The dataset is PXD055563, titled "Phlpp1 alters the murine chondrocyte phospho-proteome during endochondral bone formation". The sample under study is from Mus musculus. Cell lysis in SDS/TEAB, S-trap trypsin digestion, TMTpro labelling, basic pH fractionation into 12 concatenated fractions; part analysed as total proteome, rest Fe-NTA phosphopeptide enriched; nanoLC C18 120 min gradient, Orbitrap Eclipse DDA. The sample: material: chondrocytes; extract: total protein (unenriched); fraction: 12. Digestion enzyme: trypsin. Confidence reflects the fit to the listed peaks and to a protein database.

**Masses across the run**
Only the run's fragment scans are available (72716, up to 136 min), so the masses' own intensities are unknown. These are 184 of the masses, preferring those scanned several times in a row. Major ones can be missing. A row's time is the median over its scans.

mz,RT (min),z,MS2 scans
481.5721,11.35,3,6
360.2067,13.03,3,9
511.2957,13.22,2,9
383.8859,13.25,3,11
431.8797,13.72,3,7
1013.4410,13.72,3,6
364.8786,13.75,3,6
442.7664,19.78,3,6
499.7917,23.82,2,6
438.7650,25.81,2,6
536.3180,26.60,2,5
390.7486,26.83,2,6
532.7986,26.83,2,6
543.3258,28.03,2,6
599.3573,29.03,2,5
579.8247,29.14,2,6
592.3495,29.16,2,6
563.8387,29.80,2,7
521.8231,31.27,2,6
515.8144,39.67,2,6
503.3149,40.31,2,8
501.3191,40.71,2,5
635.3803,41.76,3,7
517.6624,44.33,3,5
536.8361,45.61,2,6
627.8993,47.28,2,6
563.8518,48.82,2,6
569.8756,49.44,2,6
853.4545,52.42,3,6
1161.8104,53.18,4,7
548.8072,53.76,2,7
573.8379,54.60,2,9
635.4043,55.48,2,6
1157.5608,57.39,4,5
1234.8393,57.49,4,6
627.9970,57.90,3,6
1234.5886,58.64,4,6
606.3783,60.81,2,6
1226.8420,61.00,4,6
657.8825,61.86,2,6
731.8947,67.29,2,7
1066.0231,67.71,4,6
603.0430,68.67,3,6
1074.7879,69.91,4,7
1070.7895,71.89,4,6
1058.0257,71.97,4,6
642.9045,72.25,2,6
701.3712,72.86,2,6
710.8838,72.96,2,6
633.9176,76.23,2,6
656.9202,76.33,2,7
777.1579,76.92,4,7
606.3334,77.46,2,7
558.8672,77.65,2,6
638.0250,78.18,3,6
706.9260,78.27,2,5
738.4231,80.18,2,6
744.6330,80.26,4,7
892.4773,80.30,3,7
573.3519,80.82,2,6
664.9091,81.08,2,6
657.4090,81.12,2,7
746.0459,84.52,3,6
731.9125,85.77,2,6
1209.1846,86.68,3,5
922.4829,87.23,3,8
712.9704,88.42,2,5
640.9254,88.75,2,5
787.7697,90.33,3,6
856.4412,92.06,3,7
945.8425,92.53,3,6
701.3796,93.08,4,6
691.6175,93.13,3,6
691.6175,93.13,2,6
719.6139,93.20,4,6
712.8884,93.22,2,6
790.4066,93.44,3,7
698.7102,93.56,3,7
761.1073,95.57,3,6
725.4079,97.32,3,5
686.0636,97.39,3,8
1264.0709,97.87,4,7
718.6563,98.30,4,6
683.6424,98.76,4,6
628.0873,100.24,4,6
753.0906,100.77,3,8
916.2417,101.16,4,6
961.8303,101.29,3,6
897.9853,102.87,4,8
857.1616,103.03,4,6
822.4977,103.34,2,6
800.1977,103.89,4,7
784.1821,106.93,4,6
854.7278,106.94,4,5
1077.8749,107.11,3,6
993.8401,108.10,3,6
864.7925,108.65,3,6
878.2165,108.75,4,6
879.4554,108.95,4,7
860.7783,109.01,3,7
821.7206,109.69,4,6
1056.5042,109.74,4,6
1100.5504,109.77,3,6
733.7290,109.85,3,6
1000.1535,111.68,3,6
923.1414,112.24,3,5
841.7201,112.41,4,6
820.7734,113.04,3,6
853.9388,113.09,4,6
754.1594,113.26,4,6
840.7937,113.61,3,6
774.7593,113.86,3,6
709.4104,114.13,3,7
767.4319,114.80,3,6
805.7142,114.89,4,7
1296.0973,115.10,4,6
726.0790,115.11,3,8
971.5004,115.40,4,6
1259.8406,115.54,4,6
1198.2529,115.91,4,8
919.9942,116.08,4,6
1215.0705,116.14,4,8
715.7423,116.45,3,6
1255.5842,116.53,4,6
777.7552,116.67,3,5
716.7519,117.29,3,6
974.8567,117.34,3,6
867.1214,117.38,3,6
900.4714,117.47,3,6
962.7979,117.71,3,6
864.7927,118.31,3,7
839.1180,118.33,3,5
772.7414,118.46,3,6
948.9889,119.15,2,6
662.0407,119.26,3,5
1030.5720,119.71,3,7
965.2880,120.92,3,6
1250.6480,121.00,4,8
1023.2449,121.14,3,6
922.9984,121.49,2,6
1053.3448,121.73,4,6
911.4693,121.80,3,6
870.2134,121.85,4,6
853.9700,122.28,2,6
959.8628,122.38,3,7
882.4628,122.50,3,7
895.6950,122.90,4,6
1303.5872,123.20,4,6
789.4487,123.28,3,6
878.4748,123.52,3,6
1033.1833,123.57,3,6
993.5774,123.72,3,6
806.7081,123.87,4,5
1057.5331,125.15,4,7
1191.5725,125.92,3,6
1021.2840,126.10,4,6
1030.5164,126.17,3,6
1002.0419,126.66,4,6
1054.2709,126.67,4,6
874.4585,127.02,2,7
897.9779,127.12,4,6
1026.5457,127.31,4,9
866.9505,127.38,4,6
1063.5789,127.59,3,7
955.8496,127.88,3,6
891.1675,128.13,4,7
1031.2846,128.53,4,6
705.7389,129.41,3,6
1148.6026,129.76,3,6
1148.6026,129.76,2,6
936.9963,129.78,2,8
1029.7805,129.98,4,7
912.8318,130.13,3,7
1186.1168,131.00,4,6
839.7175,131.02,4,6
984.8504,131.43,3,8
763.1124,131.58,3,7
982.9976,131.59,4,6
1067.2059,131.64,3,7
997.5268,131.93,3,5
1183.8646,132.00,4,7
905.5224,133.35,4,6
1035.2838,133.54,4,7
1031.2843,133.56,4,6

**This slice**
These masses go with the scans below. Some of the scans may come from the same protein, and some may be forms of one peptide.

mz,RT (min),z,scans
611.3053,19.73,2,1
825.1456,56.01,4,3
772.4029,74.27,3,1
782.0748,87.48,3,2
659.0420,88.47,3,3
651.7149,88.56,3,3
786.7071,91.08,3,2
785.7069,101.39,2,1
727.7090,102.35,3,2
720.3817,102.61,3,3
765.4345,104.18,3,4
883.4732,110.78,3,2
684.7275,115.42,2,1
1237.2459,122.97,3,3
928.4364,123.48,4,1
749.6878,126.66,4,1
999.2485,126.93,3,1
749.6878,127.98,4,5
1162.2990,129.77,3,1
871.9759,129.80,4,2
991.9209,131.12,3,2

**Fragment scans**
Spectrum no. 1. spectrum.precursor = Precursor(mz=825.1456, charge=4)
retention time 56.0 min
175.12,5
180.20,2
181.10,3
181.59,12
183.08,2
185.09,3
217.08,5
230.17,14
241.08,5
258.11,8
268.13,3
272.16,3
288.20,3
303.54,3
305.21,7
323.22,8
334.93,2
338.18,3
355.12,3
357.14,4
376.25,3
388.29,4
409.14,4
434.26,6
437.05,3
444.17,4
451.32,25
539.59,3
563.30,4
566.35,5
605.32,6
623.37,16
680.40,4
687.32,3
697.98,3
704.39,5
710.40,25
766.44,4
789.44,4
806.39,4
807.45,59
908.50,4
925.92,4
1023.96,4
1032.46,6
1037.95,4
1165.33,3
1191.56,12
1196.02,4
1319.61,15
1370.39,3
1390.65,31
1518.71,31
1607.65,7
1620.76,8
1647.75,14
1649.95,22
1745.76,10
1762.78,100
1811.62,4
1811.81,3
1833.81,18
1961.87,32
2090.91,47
Labelled peaks: 451.32 (y1+), 566.35 (y2+), 623.37 (y3+), 710.40 (y4+), 807.45 (y5+), 908.50 (y6+), 434.26 (b1+), 563.30 (b2+), 806.39 (b5+), 1191.56 (b8+), 1319.61 (b9+), 1390.65 (b10+), 1518.71 (b11+), 1647.75 (b12+), 1762.78 (b13+), 1833.81 (b14+), 1961.87 (b15+), 2090.91 (b16+), 789.44 (y5-H2O+), 687.32 (b10-NH3++), 1745.76 (b13-NH3+), 185.09 (PS internal), 217.08 (DT internal), 258.11 (QE internal), 357.14 (PSGD internal), 444.17 (AQED internal), 305.21 (cleaved tag)
Rank 1: (+304.21)-EEGGENRDQAQEDAQEIADTPSGDK(+304.21)
Est. probability: 0.99

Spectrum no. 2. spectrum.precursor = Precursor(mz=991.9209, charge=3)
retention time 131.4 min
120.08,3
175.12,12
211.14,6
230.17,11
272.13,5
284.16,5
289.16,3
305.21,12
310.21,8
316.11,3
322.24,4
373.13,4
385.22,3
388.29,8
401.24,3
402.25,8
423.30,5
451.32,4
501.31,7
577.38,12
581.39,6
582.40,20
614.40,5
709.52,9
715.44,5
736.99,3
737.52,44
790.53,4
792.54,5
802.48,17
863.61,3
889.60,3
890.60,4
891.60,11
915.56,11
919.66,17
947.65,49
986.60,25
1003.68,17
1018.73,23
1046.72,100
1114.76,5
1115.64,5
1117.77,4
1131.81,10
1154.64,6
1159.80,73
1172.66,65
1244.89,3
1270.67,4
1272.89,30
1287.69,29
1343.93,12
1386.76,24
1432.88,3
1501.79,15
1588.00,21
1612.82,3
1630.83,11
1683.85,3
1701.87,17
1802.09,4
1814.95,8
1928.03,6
Labelled peaks: 175.12 (y1+), 289.16 (y2+), 402.25 (y3+), 501.31 (y4+), 614.40 (y5+), 715.44 (y6+), 802.48 (y7+), 915.56 (y8+), 986.60 (y9+), 1115.64 (y10+), 1172.66 (y11+), 1287.69 (y12+), 1386.76 (y13+), 1501.79 (y14+), 1630.83 (y15+), 1701.87 (y16+), 1814.95 (y17+), 1928.03 (y18+), 737.52 (b1+), 947.65 (b3+), 1046.72 (b4+), 1159.80 (b5+), 1272.89 (b6+), 1343.93 (b7+), 736.99 (b8++), 1588.00 (b9+), 1802.09 (b11+), 272.13 (y2-NH3+), 385.22 (y3-NH3+), 1154.64 (y11-H2O+), 1270.67 (y12-NH3+), 1612.82 (y15-H2O+), 1683.85 (y16-H2O+), 709.52 (a1+), 919.66 (a3+), 1018.73 (a4+), 1131.81 (a5+), 1244.89 (a6+), 211.14 (PL internal), 310.21 (PLV internal), 316.11 (AED internal), 373.13 (DGEA internal), 401.24 (STLV internal), 423.30 (PLVI internal), 305.21 (cleaved tag)
Rank 1: (+304.21)-K(+304.21)PLVIIAEDVDGEALSTLVLNR
Est. probability: 0.99

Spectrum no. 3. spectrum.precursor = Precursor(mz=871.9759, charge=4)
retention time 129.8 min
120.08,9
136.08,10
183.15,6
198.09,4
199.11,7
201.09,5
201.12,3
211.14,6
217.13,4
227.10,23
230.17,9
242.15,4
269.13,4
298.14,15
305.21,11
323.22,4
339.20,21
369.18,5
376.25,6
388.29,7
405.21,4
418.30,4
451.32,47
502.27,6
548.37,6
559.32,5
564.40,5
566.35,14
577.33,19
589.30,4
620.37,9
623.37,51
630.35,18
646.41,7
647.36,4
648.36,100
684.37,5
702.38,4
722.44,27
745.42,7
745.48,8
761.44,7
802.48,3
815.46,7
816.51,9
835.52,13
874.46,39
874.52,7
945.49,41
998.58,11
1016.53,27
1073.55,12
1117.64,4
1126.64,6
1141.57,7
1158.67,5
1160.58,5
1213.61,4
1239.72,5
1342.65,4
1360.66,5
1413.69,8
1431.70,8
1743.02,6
Labelled peaks: 451.32 (y1+), 566.35 (y2+), 623.37 (y3+), 722.44 (y4+), 835.52 (y5+), 998.58 (y6+), 1126.64 (y7+), 1239.72 (y8+), 620.37 (y8++), 376.25 (b1+), 577.33 (b4+), 648.36 (b5+), 745.42 (b6+), 874.46 (b7+), 945.49 (b8+), 1016.53 (b9+), 1073.55 (b10+), 1160.58 (b11+), 1360.66 (b13+), 1431.70 (b14+), 559.32 (b4-H2O+), 630.35 (b5-H2O+), 1213.61 (b12-H2O+), 1342.65 (b13-H2O+), 1413.69 (b14-H2O+), 183.15 (PL-CO internal), 199.11 (PE-CO internal), 201.09 (EA internal), 201.12 (SL internal), 211.14 (PL internal), 227.10 (PE internal), 242.15 (LQ internal), 298.14 (APE internal), 339.20 (PLQ internal), 369.18 (APEA internal), 405.21 (LQY internal), 502.27 (PLQY internal), 589.30 (PLQYS internal), 702.38 (PLQYSL internal), 136.08 (Imm-Y), 305.21 (cleaved tag)
Rank 1: (+304.21)-AGGSAPEAAGSAEAPLQYSLLLQYLVGDK(+304.21)
Est. probability: 0.99

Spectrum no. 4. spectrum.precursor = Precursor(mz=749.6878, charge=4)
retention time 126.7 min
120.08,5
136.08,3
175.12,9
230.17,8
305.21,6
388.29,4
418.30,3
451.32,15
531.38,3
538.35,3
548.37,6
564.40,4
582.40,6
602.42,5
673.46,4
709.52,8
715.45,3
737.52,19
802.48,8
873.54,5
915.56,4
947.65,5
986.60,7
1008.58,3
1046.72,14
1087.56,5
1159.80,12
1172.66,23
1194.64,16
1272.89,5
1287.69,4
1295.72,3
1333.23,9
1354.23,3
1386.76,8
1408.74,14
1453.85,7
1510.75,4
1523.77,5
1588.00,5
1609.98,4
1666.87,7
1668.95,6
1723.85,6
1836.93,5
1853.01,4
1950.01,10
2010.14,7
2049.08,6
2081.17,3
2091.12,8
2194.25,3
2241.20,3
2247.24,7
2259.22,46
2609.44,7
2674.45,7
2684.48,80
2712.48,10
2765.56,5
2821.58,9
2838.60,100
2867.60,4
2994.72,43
Relative to scan 2, this peptide measures about 21.98 Da heavier. Shared peaks include scan 2's y1+, y6+, y7+, y8+, y9+, y11+, y12+ and y13+. Moved by the same mass: scan 2's b9+ to 1609.98, y14+ to 1523.77, y16+ to 1723.85, y17+ to 1836.93, y18+ to 1950.01.
Labelled peaks: 175.12 (y1+), 715.45 (y6+), 802.48 (y7+), 915.56 (y8+), 986.60 (y9+), 1172.66 (y11+), 1287.69 (y12+), 1386.76 (y13+), 1523.77 (y14+), 1723.85 (y16+), 1836.93 (y17+), 1950.01 (y18+), 2049.08 (y19+), 2259.22 (y21+), 737.52 (b1+), 947.65 (b3+), 1046.72 (b4+), 1159.80 (b5+), 1272.89 (b6+), 1609.98 (b9+), 2010.14 (b13+), 2081.17 (b14+), 2194.25 (b15+), 2241.20 (y21-H2O+), 709.52 (a1+), 305.21 (cleaved tag)
Rank 1: (+304.21)-K(+304.21)PLVIIAEDVDGEALSTLVLNR and a sodium ion in place of a proton (+21.982 Da), position not fixed by the fragments
Est. probability: 0.90

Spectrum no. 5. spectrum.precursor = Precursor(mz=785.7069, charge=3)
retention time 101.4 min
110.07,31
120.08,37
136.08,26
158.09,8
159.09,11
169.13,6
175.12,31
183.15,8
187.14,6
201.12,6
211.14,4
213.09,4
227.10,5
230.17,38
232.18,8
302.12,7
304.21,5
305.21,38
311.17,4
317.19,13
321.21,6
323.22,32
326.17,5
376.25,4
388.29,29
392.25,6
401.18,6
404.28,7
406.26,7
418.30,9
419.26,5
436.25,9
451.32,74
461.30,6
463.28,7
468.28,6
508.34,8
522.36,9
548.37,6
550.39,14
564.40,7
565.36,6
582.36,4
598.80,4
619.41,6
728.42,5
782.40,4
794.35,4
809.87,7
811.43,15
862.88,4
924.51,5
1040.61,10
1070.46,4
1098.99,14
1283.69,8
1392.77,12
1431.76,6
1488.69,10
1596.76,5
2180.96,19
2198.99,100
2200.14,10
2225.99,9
Labelled peaks: no ion series assigned
Rank 1: unidentified

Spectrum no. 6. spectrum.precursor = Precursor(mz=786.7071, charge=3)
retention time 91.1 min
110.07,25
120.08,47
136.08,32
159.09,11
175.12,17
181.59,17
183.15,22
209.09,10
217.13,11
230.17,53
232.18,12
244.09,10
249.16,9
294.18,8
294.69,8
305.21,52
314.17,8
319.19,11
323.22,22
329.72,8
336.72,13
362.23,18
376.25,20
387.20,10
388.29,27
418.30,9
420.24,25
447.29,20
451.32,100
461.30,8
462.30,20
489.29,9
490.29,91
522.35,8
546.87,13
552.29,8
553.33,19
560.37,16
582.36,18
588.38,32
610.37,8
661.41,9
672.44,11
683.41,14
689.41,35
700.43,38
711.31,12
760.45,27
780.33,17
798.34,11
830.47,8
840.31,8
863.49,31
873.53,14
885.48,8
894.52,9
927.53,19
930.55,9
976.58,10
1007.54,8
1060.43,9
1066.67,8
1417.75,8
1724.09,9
Labelled peaks: 451.32 (y1+), 582.36 (y2+), 683.41 (y3+), 830.47 (y4+), 927.53 (y5+), 420.24 (b1+), 711.31 (b3+), 798.34 (b4+), 1060.43 (b6+), 780.33 (b4-H2O+), 120.08 (Imm-F), 305.21 (cleaved tag)
Rank 1: (+304.21)-DMC(+57.02)SFDNEQPFTMK(+304.21)
Est. probability: 0.99

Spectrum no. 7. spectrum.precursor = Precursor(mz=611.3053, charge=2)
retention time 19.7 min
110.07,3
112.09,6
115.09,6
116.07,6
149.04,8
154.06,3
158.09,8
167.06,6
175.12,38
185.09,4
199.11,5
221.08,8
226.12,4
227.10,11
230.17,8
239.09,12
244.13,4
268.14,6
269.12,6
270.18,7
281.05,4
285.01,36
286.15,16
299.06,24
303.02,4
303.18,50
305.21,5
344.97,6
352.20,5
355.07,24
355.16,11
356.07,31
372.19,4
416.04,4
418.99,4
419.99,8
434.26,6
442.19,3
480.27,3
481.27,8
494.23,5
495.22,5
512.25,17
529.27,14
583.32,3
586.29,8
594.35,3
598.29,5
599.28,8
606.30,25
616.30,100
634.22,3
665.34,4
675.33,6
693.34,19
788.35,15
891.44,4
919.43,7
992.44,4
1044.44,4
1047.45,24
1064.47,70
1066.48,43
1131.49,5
Labelled peaks: 175.12 (y1+), 303.18 (y2+), 529.27 (y4+), 616.30 (y5+), 788.35 (y7+), 434.26 (b1+), 606.30 (b3+), 693.34 (b4+), 919.43 (b6+), 158.09 (y1-NH3+), 286.15 (y2-NH3+), 512.25 (y4-NH3+), 598.29 (y5-H2O+), 599.28 (y5-NH3+), 675.33 (b4-H2O+), 665.34 (a4+), 891.44 (a6+), 185.09 (SP internal), 199.11 (PE-CO internal), 227.10 (PE internal), 355.16 (PEQ internal), 442.19 (SPEQ internal), 112.09 (Imm-R-NH3), 305.21 (cleaved tag)
Rank 1: (+304.21)-EGDSPEQR
Est. probability: 0.98

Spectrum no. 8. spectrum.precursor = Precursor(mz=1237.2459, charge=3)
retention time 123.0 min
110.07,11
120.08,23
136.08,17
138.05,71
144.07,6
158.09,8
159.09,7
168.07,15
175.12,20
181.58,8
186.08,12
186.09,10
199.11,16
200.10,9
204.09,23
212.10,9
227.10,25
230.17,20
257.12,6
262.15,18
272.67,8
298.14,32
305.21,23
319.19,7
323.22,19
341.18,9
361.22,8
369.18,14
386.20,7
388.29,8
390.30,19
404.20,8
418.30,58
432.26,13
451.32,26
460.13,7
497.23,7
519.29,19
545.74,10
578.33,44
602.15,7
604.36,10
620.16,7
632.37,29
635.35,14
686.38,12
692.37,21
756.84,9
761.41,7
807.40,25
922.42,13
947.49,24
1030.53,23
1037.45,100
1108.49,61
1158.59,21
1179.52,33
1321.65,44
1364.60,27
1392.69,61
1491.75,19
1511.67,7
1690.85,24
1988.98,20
Labelled peaks: 175.12 (y1+), 262.15 (y2+), 361.22 (y3+), 432.26 (y4+), 519.29 (y5+), 632.37 (y6+), 761.41 (y7+), 947.49 (y8+), 418.30 (b1+), 578.33 (b2+), 635.35 (b3+), 692.37 (b4+), 807.40 (b5+), 922.42 (b6+), 1037.45 (b7+), 1108.49 (b8+), 1179.52 (b9+), 1364.60 (b11+), 1511.67 (b12+), 158.09 (y1-NH3+), 1030.53 (y9-CH4SO+), 1158.59 (y10-CH4SO+), 1321.65 (y11-CH4SO+), 1392.69 (y12-CH4SO+), 1491.75 (y13-CH4SO+), 1690.85 (y15-CH4SO+), 390.30 (a1+), 186.09 (GQ internal), 199.11 (PE-CO internal), 200.10 (AQ internal), 227.10 (PE internal), 257.12 (AGQ internal), 298.14 (PEA internal), 369.18 (PEAA internal), 497.23 (PEAAQ internal), 120.08 (Imm-F), 136.08 (Imm-Y), 159.09 (Imm-W), 305.21 (cleaved tag)
Rank 1: (+304.21)-LC(+57.02)GGDDDAAGQFFPEAAQVAYQM(+15.99)WELSAVSR
Est. probability: 0.99

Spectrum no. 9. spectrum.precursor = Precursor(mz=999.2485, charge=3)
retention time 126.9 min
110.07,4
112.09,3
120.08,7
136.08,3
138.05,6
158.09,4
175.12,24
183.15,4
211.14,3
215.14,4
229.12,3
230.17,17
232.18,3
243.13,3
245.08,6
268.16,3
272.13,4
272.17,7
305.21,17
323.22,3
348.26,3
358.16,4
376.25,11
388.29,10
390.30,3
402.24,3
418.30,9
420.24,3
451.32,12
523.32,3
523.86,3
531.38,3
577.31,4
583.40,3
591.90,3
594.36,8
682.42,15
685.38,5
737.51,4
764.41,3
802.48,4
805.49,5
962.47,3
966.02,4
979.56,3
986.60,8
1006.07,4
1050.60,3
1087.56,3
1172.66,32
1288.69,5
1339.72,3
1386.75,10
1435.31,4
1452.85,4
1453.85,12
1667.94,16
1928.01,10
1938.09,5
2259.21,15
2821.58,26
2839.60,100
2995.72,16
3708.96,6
Labelled peaks: 175.12 (y1+), 402.24 (y3+), 802.48 (y7+), 986.60 (y9+), 1172.66 (y11+), 1386.75 (y13+), 2259.21 (y21+), 737.51 (b1+), 523.86 (b4++), 805.49 (b9++), 158.09 (y1-NH3+), 272.13 (y2-NH3+), 2995.72 (prec+), 112.09 (Imm-R-NH3), 305.21 (cleaved tag)
Rank 1: (+304.21)-K(+304.21)PLVIIAEDVDGEALSTLVLNR and a sodium ion in place of a proton (+21.982 Da), position not fixed by the fragments
Est. probability: 0.40

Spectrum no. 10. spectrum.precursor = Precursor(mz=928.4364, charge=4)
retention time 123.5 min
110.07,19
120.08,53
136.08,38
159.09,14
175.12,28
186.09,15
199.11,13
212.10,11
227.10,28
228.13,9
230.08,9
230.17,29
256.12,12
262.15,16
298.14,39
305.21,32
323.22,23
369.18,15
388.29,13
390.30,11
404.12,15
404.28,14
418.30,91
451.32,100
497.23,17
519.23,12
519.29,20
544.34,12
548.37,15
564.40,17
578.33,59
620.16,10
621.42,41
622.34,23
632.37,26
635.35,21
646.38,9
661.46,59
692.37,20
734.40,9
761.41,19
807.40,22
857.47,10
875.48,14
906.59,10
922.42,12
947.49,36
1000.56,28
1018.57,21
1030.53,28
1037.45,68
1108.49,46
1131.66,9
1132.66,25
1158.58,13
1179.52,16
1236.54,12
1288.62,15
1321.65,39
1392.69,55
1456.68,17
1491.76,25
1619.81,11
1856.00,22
Labelled peaks: 175.12 (y1+), 262.15 (y2+), 519.29 (y5+), 632.37 (y6+), 761.41 (y7+), 947.49 (y8+), 1456.68 (y12+), 418.30 (b1+), 578.33 (b2+), 635.35 (b3+), 692.37 (b4+), 807.40 (b5+), 922.42 (b6+), 1037.45 (b7+), 1108.49 (b8+), 1179.52 (b9+), 1236.54 (b10+), 1030.53 (y9-CH4SO+), 1158.58 (y10-CH4SO+), 1321.65 (y11-CH4SO+), 1392.69 (y12-CH4SO+), 1491.76 (y13-CH4SO+), 1619.81 (y14-CH4SO+), 390.30 (a1+), 186.09 (GQ internal), 199.11 (PE-CO internal), 227.10 (PE internal), 228.13 (QV internal), 230.08 (GGD internal), 298.14 (PEA internal), 369.18 (PEAA internal), 497.23 (PEAAQ internal), 120.08 (Imm-F), 136.08 (Imm-Y), 159.09 (Imm-W), 305.21 (cleaved tag)
Rank 1: (+304.21)-LC(+57.02)GGDDDAAGQFFPEAAQVAYQM(+15.99)WELSAVSR selected as M+1
Est. probability: 0.98

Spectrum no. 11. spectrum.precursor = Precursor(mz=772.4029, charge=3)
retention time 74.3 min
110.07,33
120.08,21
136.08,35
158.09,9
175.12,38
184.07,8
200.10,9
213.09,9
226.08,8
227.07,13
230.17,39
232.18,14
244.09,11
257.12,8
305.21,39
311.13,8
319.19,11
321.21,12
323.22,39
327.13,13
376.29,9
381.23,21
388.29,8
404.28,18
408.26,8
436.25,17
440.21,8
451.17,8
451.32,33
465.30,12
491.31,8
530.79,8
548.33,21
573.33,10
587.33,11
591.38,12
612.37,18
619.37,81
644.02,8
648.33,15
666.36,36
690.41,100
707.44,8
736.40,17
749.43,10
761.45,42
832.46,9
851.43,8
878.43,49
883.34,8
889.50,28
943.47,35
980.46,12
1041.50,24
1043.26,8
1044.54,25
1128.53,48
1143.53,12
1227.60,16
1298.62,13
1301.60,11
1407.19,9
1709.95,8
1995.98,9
Labelled peaks: 175.12 (y1+), 666.36 (y5+), 878.43 (y7+), 1041.50 (y8+), 1128.53 (y9+), 1227.60 (y10+), 1298.62 (y11+), 404.28 (b1+), 491.31 (b2+), 548.33 (b3+), 619.37 (b4+), 690.41 (b5+), 761.45 (b6+), 889.50 (b7+), 158.09 (y1-NH3+), 376.29 (a1+), 591.38 (a4+), 200.10 (AQ internal), 213.09 (PD internal), 257.12 (QQ internal), 327.13 (PDN internal), 440.21 (PDNL internal), 136.08 (Imm-Y), 305.21 (cleaved tag)
Rank 1: (+304.21)-VSGAAAQQAVSYPDNLTYR
Est. probability: 0.99

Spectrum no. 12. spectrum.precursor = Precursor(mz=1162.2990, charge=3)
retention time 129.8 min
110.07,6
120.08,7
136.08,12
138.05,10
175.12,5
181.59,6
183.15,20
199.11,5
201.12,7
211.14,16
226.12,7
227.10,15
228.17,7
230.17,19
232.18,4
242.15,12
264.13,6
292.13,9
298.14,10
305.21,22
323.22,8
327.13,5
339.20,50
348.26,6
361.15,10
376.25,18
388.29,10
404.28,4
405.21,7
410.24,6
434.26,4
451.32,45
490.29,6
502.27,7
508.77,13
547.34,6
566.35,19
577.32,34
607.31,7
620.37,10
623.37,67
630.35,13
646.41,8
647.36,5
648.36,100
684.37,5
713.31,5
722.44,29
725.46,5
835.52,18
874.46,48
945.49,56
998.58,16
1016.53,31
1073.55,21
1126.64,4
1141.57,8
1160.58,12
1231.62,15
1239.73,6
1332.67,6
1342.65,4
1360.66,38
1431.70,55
The same neutral mass as scan 3, at another charge and at about the same time. Recurring here: scan 3's y2+, y3+, y4+, y5+, y6+, y7+, y8+ and y8++.
Labelled peaks: 451.32 (y1+), 566.35 (y2+), 623.37 (y3+), 722.44 (y4+), 835.52 (y5+), 998.58 (y6+), 1126.64 (y7+), 1239.73 (y8+), 620.37 (y8++), 376.25 (b1+), 490.29 (b3+), 577.32 (b4+), 648.36 (b5+), 874.46 (b7+), 945.49 (b8+), 1016.53 (b9+), 1073.55 (b10+), 1160.58 (b11+), 1231.62 (b12+), 1360.66 (b13+), 1431.70 (b14+), 630.35 (b5-H2O+), 1342.65 (b13-H2O+), 348.26 (a1+), 1332.67 (a13+), 183.15 (PL-CO internal), 199.11 (PE-CO internal), 201.12 (SL internal), 211.14 (PL internal), 227.10 (PE internal), 242.15 (LQ internal), 264.13 (QY-CO internal), 292.13 (QY internal), 298.14 (APE internal), 339.20 (PLQ internal), 405.21 (LQY internal), 410.24 (APLQ internal), 502.27 (PLQY internal), 136.08 (Imm-Y), 305.21 (cleaved tag)
Rank 1: (+304.21)-AGGSAPEAAGSAEAPLQYSLLLQYLVGDK(+304.21)
Est. probability: 0.99

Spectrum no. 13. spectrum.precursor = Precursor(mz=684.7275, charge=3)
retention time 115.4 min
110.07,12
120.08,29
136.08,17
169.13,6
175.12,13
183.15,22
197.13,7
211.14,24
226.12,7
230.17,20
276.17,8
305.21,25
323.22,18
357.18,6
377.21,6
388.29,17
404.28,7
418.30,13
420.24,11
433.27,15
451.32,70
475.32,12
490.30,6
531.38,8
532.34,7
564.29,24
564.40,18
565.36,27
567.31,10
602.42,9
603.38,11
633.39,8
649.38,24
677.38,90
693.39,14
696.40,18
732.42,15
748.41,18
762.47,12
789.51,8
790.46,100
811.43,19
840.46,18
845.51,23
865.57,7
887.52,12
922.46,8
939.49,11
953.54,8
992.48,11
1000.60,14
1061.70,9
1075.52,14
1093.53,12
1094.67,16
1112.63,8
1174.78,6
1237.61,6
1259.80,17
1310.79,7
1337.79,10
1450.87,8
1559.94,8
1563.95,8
Labelled peaks: 451.32 (y1+), 565.36 (y2+), 696.40 (y3+), 811.43 (y4+), 939.49 (y5+), 420.24 (b1+), 564.29 (b3+), 677.38 (b4+), 790.46 (b5+), 887.52 (b6+), 1000.60 (b7+), 922.46 (y5-NH3+), 649.38 (a4+), 762.47 (a5+), 357.18 (LQD internal), 567.31 (PLLQD internal), 305.21 (cleaved tag)
Rank 1: (+304.21)-DSGLLPLLQDMNK(+304.21)
Est. probability: 0.99

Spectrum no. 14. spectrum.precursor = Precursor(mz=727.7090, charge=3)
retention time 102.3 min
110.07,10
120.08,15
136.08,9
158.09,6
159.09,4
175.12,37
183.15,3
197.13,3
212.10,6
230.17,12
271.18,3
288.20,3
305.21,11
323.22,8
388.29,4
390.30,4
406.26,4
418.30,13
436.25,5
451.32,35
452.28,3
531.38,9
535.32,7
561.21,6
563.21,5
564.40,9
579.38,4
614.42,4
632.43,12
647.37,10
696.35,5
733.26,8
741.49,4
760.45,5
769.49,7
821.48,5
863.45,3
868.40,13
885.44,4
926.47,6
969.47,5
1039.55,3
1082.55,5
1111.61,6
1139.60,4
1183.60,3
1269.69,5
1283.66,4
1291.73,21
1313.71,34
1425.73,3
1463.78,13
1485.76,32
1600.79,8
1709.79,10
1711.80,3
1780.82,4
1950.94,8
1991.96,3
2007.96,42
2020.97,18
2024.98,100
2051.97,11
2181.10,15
Labelled peaks: no ion series assigned
Rank 1: none found

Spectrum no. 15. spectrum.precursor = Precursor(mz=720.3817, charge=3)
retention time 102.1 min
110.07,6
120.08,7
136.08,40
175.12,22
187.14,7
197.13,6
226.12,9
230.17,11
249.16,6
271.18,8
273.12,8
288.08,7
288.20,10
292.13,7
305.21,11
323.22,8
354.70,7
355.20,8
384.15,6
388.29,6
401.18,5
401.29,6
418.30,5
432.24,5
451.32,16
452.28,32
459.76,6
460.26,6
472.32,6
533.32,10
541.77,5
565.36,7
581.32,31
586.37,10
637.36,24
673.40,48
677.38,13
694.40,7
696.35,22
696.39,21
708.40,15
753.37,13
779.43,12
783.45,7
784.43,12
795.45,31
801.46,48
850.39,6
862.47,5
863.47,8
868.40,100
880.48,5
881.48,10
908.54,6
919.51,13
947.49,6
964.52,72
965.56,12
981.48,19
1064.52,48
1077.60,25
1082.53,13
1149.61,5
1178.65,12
Labelled peaks: 175.12 (y1+), 288.20 (y2+), 401.29 (y3+), 472.32 (y4+), 586.37 (y5+), 673.40 (y6+), 801.46 (y7+), 964.52 (y8+), 1077.60 (y9+), 1178.65 (y10+), 452.28 (b1+), 581.32 (b2+), 696.35 (b3+), 753.37 (b4+), 868.40 (b5+), 981.48 (b6+), 1082.53 (b7+), 271.18 (y2-NH3+), 783.45 (y7-H2O+), 784.43 (y7-NH3+), 947.49 (y8-NH3+), 637.36 (y11-H2O++), 850.39 (b5-H2O+), 1064.52 (b7-H2O+), 273.12 (SNA internal), 288.08 (DGD internal), 292.13 (YQ internal), 401.18 (QSNA internal), 120.08 (Imm-F), 136.08 (Imm-Y), 305.21 (cleaved tag)
Rank 1: (+304.21)-FEDGDLTLYQSNAILR
Est. probability: 0.99

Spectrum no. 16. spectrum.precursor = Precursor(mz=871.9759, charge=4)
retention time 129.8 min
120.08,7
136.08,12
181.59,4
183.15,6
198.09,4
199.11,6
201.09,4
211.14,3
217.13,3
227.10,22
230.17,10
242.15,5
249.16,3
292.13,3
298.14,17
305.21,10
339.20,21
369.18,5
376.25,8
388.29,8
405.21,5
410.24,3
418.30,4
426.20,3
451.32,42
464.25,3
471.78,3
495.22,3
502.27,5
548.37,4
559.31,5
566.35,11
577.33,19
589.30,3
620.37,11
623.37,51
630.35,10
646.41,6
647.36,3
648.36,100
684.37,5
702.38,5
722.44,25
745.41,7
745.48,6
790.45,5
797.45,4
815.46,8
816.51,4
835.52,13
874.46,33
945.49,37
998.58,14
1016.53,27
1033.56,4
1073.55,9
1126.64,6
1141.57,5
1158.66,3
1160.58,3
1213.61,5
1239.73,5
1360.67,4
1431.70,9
The same precursor as scan 3 and at about the same time. Recurring here: scan 3's y2+, y3+, y4+, y5+, y6+, y7+, y8+ and y8++.
Labelled peaks: 451.32 (y1+), 566.35 (y2+), 623.37 (y3+), 722.44 (y4+), 835.52 (y5+), 998.58 (y6+), 1126.64 (y7+), 1239.73 (y8+), 620.37 (y8++), 376.25 (b1+), 577.33 (b4+), 648.36 (b5+), 745.41 (b6+), 874.46 (b7+), 945.49 (b8+), 1016.53 (b9+), 1073.55 (b10+), 1160.58 (b11+), 1360.67 (b13+), 1431.70 (b14+), 559.31 (b4-H2O+), 630.35 (b5-H2O+), 1213.61 (b12-H2O+), 183.15 (PL-CO internal), 199.11 (PE-CO internal), 201.09 (EA internal), 211.14 (PL internal), 227.10 (PE internal), 242.15 (LQ internal), 292.13 (QY internal), 298.14 (APE internal), 339.20 (PLQ internal), 369.18 (APEA internal), 405.21 (LQY internal), 410.24 (APLQ internal), 426.20 (PEAAG internal), 502.27 (PLQY internal), 589.30 (PLQYS internal), 702.38 (PLQYSL internal), 136.08 (Imm-Y), 305.21 (cleaved tag)
Rank 1: (+304.21)-AGGSAPEAAGSAEAPLQYSLLLQYLVGDK(+304.21)
Est. probability: 0.99

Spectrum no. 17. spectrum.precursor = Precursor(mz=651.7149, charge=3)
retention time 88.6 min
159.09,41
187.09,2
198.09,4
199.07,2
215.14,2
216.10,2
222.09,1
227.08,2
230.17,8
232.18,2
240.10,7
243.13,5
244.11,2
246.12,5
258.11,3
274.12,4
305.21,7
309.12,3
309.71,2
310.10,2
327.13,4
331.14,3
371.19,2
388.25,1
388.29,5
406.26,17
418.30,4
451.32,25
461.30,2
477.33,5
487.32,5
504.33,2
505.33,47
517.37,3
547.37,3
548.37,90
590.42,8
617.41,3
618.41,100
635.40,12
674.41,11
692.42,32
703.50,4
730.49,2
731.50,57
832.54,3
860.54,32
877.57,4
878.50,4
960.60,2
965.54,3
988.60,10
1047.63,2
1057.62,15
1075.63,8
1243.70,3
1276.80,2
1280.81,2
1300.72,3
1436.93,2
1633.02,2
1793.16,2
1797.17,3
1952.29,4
Labelled peaks: 451.32 (y1+), 548.37 (y2+), 635.40 (y3+), 692.42 (y4+), 878.50 (y5+), 965.54 (y6+), 406.26 (b1+), 505.33 (b2+), 618.41 (b3+), 731.50 (b4+), 860.54 (b5+), 988.60 (b6+), 1075.63 (b7+), 674.41 (y4-H2O+), 487.32 (b2-H2O+), 1057.62 (b7-H2O+), 1243.70 (b8-H2O+), 1300.72 (b9-H2O+), 477.33 (a2+), 590.42 (a3+), 703.50 (a4+), 832.54 (a5+), 960.60 (a6+), 1047.63 (a7+), 198.09 (QS-H2O internal), 215.14 (IE-CO internal), 216.10 (QS internal), 240.10 (EQ-H2O internal), 243.13 (IE internal), 244.11 (WG internal), 246.12 (SW-CO internal), 258.11 (EQ internal), 274.12 (SW internal), 331.14 (SWG internal), 371.19 (IEQ internal), 159.09 (Imm-W), 305.21 (cleaved tag)
Rank 1: (+304.21)-TVIIEQSWGSPK(+304.21)
Est. probability: 0.99

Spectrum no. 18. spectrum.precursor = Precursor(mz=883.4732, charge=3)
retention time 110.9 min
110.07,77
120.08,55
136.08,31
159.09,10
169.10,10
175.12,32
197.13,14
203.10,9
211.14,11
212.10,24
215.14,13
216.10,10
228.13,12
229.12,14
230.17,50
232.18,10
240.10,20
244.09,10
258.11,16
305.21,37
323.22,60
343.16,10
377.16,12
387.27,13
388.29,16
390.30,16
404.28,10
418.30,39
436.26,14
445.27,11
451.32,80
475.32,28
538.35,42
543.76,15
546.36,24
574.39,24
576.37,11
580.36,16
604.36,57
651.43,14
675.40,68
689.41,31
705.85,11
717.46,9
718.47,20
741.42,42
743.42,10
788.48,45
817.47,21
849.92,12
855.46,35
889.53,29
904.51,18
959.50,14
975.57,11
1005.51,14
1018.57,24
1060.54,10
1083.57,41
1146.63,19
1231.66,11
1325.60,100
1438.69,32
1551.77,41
Labelled peaks: 451.32 (y1+), 580.36 (y2+), 743.42 (y3+), 959.50 (y5+), 1060.54 (y6+), 418.30 (b1+), 546.36 (b2+), 675.40 (b3+), 788.48 (b4+), 889.53 (b5+), 1018.57 (b6+), 1146.63 (b7+), 390.30 (a1+), 136.08 (Imm-Y), 305.21 (cleaved tag)
Rank 1: (+304.21)-IQEITEQLDITTSEYEK(+304.21)
Est. probability: 0.99

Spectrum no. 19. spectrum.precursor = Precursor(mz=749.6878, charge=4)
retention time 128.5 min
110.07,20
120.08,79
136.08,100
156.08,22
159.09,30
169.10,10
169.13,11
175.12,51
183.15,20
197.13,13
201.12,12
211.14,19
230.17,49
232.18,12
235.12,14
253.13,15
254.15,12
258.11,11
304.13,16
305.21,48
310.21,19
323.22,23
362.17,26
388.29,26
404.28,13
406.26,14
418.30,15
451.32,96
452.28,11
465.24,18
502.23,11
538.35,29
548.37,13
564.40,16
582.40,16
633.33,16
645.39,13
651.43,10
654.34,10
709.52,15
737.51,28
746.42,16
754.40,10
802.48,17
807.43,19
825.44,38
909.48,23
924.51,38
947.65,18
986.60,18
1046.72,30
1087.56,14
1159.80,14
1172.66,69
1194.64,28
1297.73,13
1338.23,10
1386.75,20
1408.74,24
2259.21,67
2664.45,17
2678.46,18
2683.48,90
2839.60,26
Labelled peaks: 175.12 (y1+), 802.48 (y7+), 986.60 (y9+), 1172.66 (y11+), 1408.74 (y13+), 2259.21 (y21+), 737.51 (b1+), 947.65 (b3+), 1046.72 (b4+), 1159.80 (b5+), 709.52 (a1+), 258.11 (GEA internal), 310.21 (PLV internal), 305.21 (cleaved tag)
Rank 1: (+304.21)-K(+304.21)PLVIIAEDVDGEALSTLVLNR with a sodium ion in place of a proton (+21.982 Da) (unlocalised)
Est. probability: 0.40

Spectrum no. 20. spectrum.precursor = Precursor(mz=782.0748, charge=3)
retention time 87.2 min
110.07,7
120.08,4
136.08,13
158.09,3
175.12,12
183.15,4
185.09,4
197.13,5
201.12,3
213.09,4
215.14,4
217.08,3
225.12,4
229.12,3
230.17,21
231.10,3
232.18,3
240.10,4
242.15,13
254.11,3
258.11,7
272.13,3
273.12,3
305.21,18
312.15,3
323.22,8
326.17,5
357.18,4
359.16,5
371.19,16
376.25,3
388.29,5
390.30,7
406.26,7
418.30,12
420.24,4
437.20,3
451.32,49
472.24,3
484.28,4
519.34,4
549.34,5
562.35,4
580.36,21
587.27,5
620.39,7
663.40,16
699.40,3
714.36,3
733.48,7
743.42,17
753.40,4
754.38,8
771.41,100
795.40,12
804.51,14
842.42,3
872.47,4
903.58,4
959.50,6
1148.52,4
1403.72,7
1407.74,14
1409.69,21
Against scan 18, the neutral mass is about 304.20 Da lighter. Shared peaks include scan 18's y1+, y2+, y3+ and y5+. Shifted by that mass: scan 18's b4+ to 484.28, b6+ to 714.36, b7+ to 842.42.
Labelled peaks: 451.32 (y1+), 580.36 (y2+), 743.42 (y3+), 872.47 (y4+), 959.50 (y5+), 242.15 (b2+), 371.19 (b3+), 484.28 (b4+), 714.36 (b6+), 842.42 (b7+), 562.35 (y2-H2O+), 225.12 (b2-NH3+), 357.18 (QLD internal), 359.16 (TEQ internal), 472.24 (QEIT internal), 136.08 (Imm-Y), 305.21 (cleaved tag)
Rank 1: IQEITEQLDITTSEYEK(+304.21)
Est. probability: 0.99

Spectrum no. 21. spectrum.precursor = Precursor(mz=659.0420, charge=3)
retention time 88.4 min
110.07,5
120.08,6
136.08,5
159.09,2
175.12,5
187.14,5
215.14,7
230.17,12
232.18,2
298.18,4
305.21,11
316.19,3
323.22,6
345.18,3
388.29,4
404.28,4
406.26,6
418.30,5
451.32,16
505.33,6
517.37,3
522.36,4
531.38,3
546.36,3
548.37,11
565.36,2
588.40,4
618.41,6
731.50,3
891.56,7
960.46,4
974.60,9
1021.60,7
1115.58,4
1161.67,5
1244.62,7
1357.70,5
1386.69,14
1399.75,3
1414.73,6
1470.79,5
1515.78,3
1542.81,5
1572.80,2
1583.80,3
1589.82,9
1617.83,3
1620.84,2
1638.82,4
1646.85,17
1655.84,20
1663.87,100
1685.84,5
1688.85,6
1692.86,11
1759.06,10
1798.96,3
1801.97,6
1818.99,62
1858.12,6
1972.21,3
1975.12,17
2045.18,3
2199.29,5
Labelled peaks: 451.32 (y1+), 548.37 (y2+), 1244.62 (y8+), 1357.70 (y9+), 1470.79 (y10+), 406.26 (b1+), 505.33 (b2+), 618.41 (b3+), 731.50 (b4+), 1975.12 (prec+), 159.09 (Imm-W), 305.21 (cleaved tag)
Rank 1: (+304.21)-TVIIEQSWGSPK(+304.21) plus a sodium ion in place of a proton (+21.982 Da), site not determined
Est. probability: 0.40

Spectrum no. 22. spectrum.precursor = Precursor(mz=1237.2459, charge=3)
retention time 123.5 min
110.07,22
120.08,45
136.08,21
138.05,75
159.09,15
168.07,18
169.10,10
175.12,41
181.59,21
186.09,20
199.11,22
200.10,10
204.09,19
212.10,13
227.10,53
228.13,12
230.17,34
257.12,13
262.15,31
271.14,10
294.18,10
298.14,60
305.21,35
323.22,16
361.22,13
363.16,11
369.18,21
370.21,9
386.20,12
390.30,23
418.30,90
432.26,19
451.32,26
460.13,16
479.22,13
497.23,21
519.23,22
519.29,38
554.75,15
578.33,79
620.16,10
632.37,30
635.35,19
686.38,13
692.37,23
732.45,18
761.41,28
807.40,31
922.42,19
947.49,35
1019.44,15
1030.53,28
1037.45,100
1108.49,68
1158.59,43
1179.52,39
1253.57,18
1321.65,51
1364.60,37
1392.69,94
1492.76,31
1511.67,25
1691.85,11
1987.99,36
Same precursor as scan 8. Shared peaks include scan 8's y1+, y2+, y3+, y4+, y5+, y6+, y7+ and y8+.
Labelled peaks: 175.12 (y1+), 262.15 (y2+), 361.22 (y3+), 432.26 (y4+), 519.29 (y5+), 632.37 (y6+), 761.41 (y7+), 947.49 (y8+), 418.30 (b1+), 578.33 (b2+), 635.35 (b3+), 692.37 (b4+), 807.40 (b5+), 922.42 (b6+), 1037.45 (b7+), 1108.49 (b8+), 1179.52 (b9+), 1364.60 (b11+), 1511.67 (b12+), 1030.53 (y9-CH4SO+), 1158.59 (y10-CH4SO+), 1321.65 (y11-CH4SO+), 1392.69 (y12-CH4SO+), 1987.99 (y18-CH4SO+), 1019.44 (b7-H2O+), 390.30 (a1+), 186.09 (GQ internal), 199.11 (PE-CO internal), 200.10 (AQ internal), 227.10 (PE internal), 228.13 (QV internal), 257.12 (AGQ internal), 271.14 (AAQ internal), 298.14 (PEA internal), 363.16 (AYQ internal), 369.18 (PEAA internal), 370.21 (AAQV internal), 497.23 (PEAAQ internal), 120.08 (Imm-F), 136.08 (Imm-Y), 159.09 (Imm-W), 305.21 (cleaved tag)
Rank 1: (+304.21)-LC(+57.02)GGDDDAAGQFFPEAAQVAYQM(+15.99)WELSAVSR
Est. probability: 0.99

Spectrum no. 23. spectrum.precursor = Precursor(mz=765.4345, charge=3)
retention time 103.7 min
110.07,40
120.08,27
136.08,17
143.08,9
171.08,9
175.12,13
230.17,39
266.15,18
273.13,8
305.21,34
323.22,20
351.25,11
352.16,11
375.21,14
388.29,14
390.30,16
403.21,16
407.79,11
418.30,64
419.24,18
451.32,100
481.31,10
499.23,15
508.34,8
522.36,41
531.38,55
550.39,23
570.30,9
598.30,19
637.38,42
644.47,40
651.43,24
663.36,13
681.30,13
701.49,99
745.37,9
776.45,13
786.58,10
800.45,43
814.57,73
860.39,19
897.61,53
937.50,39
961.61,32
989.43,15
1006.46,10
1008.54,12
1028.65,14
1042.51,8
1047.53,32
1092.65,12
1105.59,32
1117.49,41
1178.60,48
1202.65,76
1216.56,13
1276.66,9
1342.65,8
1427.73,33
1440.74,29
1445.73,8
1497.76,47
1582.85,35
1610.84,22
Labelled peaks: 451.32 (y1+), 522.36 (y2+), 637.38 (y3+), 800.45 (y4+), 937.50 (y5+), 1008.54 (y6+), 1105.59 (y7+), 1202.65 (y8+), 418.30 (b1+), 531.38 (b2+), 644.47 (b3+), 701.49 (b4+), 814.57 (b5+), 961.61 (b6+), 1092.65 (b7+), 897.61 (b6-CH4SO+), 1028.65 (b7-CH4SO+), 390.30 (a1+), 786.58 (a5+), 266.15 (PPA internal), 403.21 (PPAH internal), 681.30 (PPAHYD internal), 110.07 (Imm-H), 136.08 (Imm-Y), 305.21 (cleaved tag)
Rank 1: (+304.21)-LILGLM(+15.99)MPPAHYDAK(+304.21)
Est. probability: 0.98

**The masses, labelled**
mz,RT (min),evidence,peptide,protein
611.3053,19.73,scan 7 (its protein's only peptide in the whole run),(+304.21)-EGDSPEQR,Mitochondrial protein C2orf69 homolog (Q9D9H8) (rests on one peptide)
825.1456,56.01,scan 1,(+304.21)-EEGGENRDQAQEDAQEIADTPSGDK(+304.21),a variant or close relative of Anxa6
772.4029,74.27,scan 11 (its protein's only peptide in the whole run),(+304.21)-VSGAAAQQAVSYPDNLTYR,Dgat1 (rests on one peptide)
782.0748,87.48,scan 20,IQEITEQLDITTSEYEK(+304.21),Hspd1
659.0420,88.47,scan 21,"(+304.21)-TVIIEQSWGSPK(+304.21) and a sodium ion in place of a proton (+21.982 Da), position not fixed by the fragments (only a guess)","Hspd1, if the peptide is right"
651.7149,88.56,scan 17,(+304.21)-TVIIEQSWGSPK(+304.21),Hspd1
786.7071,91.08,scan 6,(+304.21)-DMC(+57.02)SFDNEQPFTMK(+304.21),Prkci
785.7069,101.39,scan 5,unlabelled,-
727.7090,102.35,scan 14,unlabelled,-
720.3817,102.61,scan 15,(+304.21)-FEDGDLTLYQSNAILR,Gstp2 (or a close relative)
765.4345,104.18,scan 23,(+304.21)-LILGLM(+15.99)MPPAHYDAK(+304.21),Anxa6
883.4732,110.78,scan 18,(+304.21)-IQEITEQLDITTSEYEK(+304.21),Hspd1
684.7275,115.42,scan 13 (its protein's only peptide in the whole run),(+304.21)-DSGLLPLLQDMNK(+304.21),Shc1 (rests on one peptide)
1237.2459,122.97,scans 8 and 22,(+304.21)-LC(+57.02)GGDDDAAGQFFPEAAQVAYQM(+15.99)WELSAVSR,Anxa6
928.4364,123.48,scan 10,(+304.21)-LC(+57.02)GGDDDAAGQFFPEAAQVAYQM(+15.99)WELSAVSR selected as M+1,Anxa6
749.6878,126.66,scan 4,(+304.21)-K(+304.21)PLVIIAEDVDGEALSTLVLNR + a sodium ion in place of a proton (+21.982 Da) (site open),Hspd1
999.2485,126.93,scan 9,"(+304.21)-K(+304.21)PLVIIAEDVDGEALSTLVLNR, carrying a sodium ion in place of a proton (+21.982 Da) at an undetermined site (only a guess)","Hspd1, if the peptide is right"
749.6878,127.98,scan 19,"(+304.21)-K(+304.21)PLVIIAEDVDGEALSTLVLNR plus a sodium ion in place of a proton (+21.982 Da), site not determined (only a guess)","Hspd1, if the peptide is right"
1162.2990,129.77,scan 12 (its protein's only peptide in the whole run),(+304.21)-AGGSAPEAAGSAEAPLQYSLLLQYLVGDK(+304.21),Timm22 (rests on one peptide)
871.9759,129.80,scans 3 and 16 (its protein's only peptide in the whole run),(+304.21)-AGGSAPEAAGSAEAPLQYSLLLQYLVGDK(+304.21),Timm22 (rests on one peptide)
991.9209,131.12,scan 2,(+304.21)-K(+304.21)PLVIIAEDVDGEALSTLVLNR,Hspd1

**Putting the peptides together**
- Scans 1, 8, 10, 22 and 23: 3 peptides of Annexin A6 (Anxa6, P14824) or of its close relatives.
- Scans 2, 4, 17, 18 and 20: 3 peptides of 60 kDa heat shock protein, mitochondrial (Hspd1, P63038). These scans cover residues 61-72, 269-290 and 371-387 of its 573 residues. Scans 9, 19 and 21 may belong here too.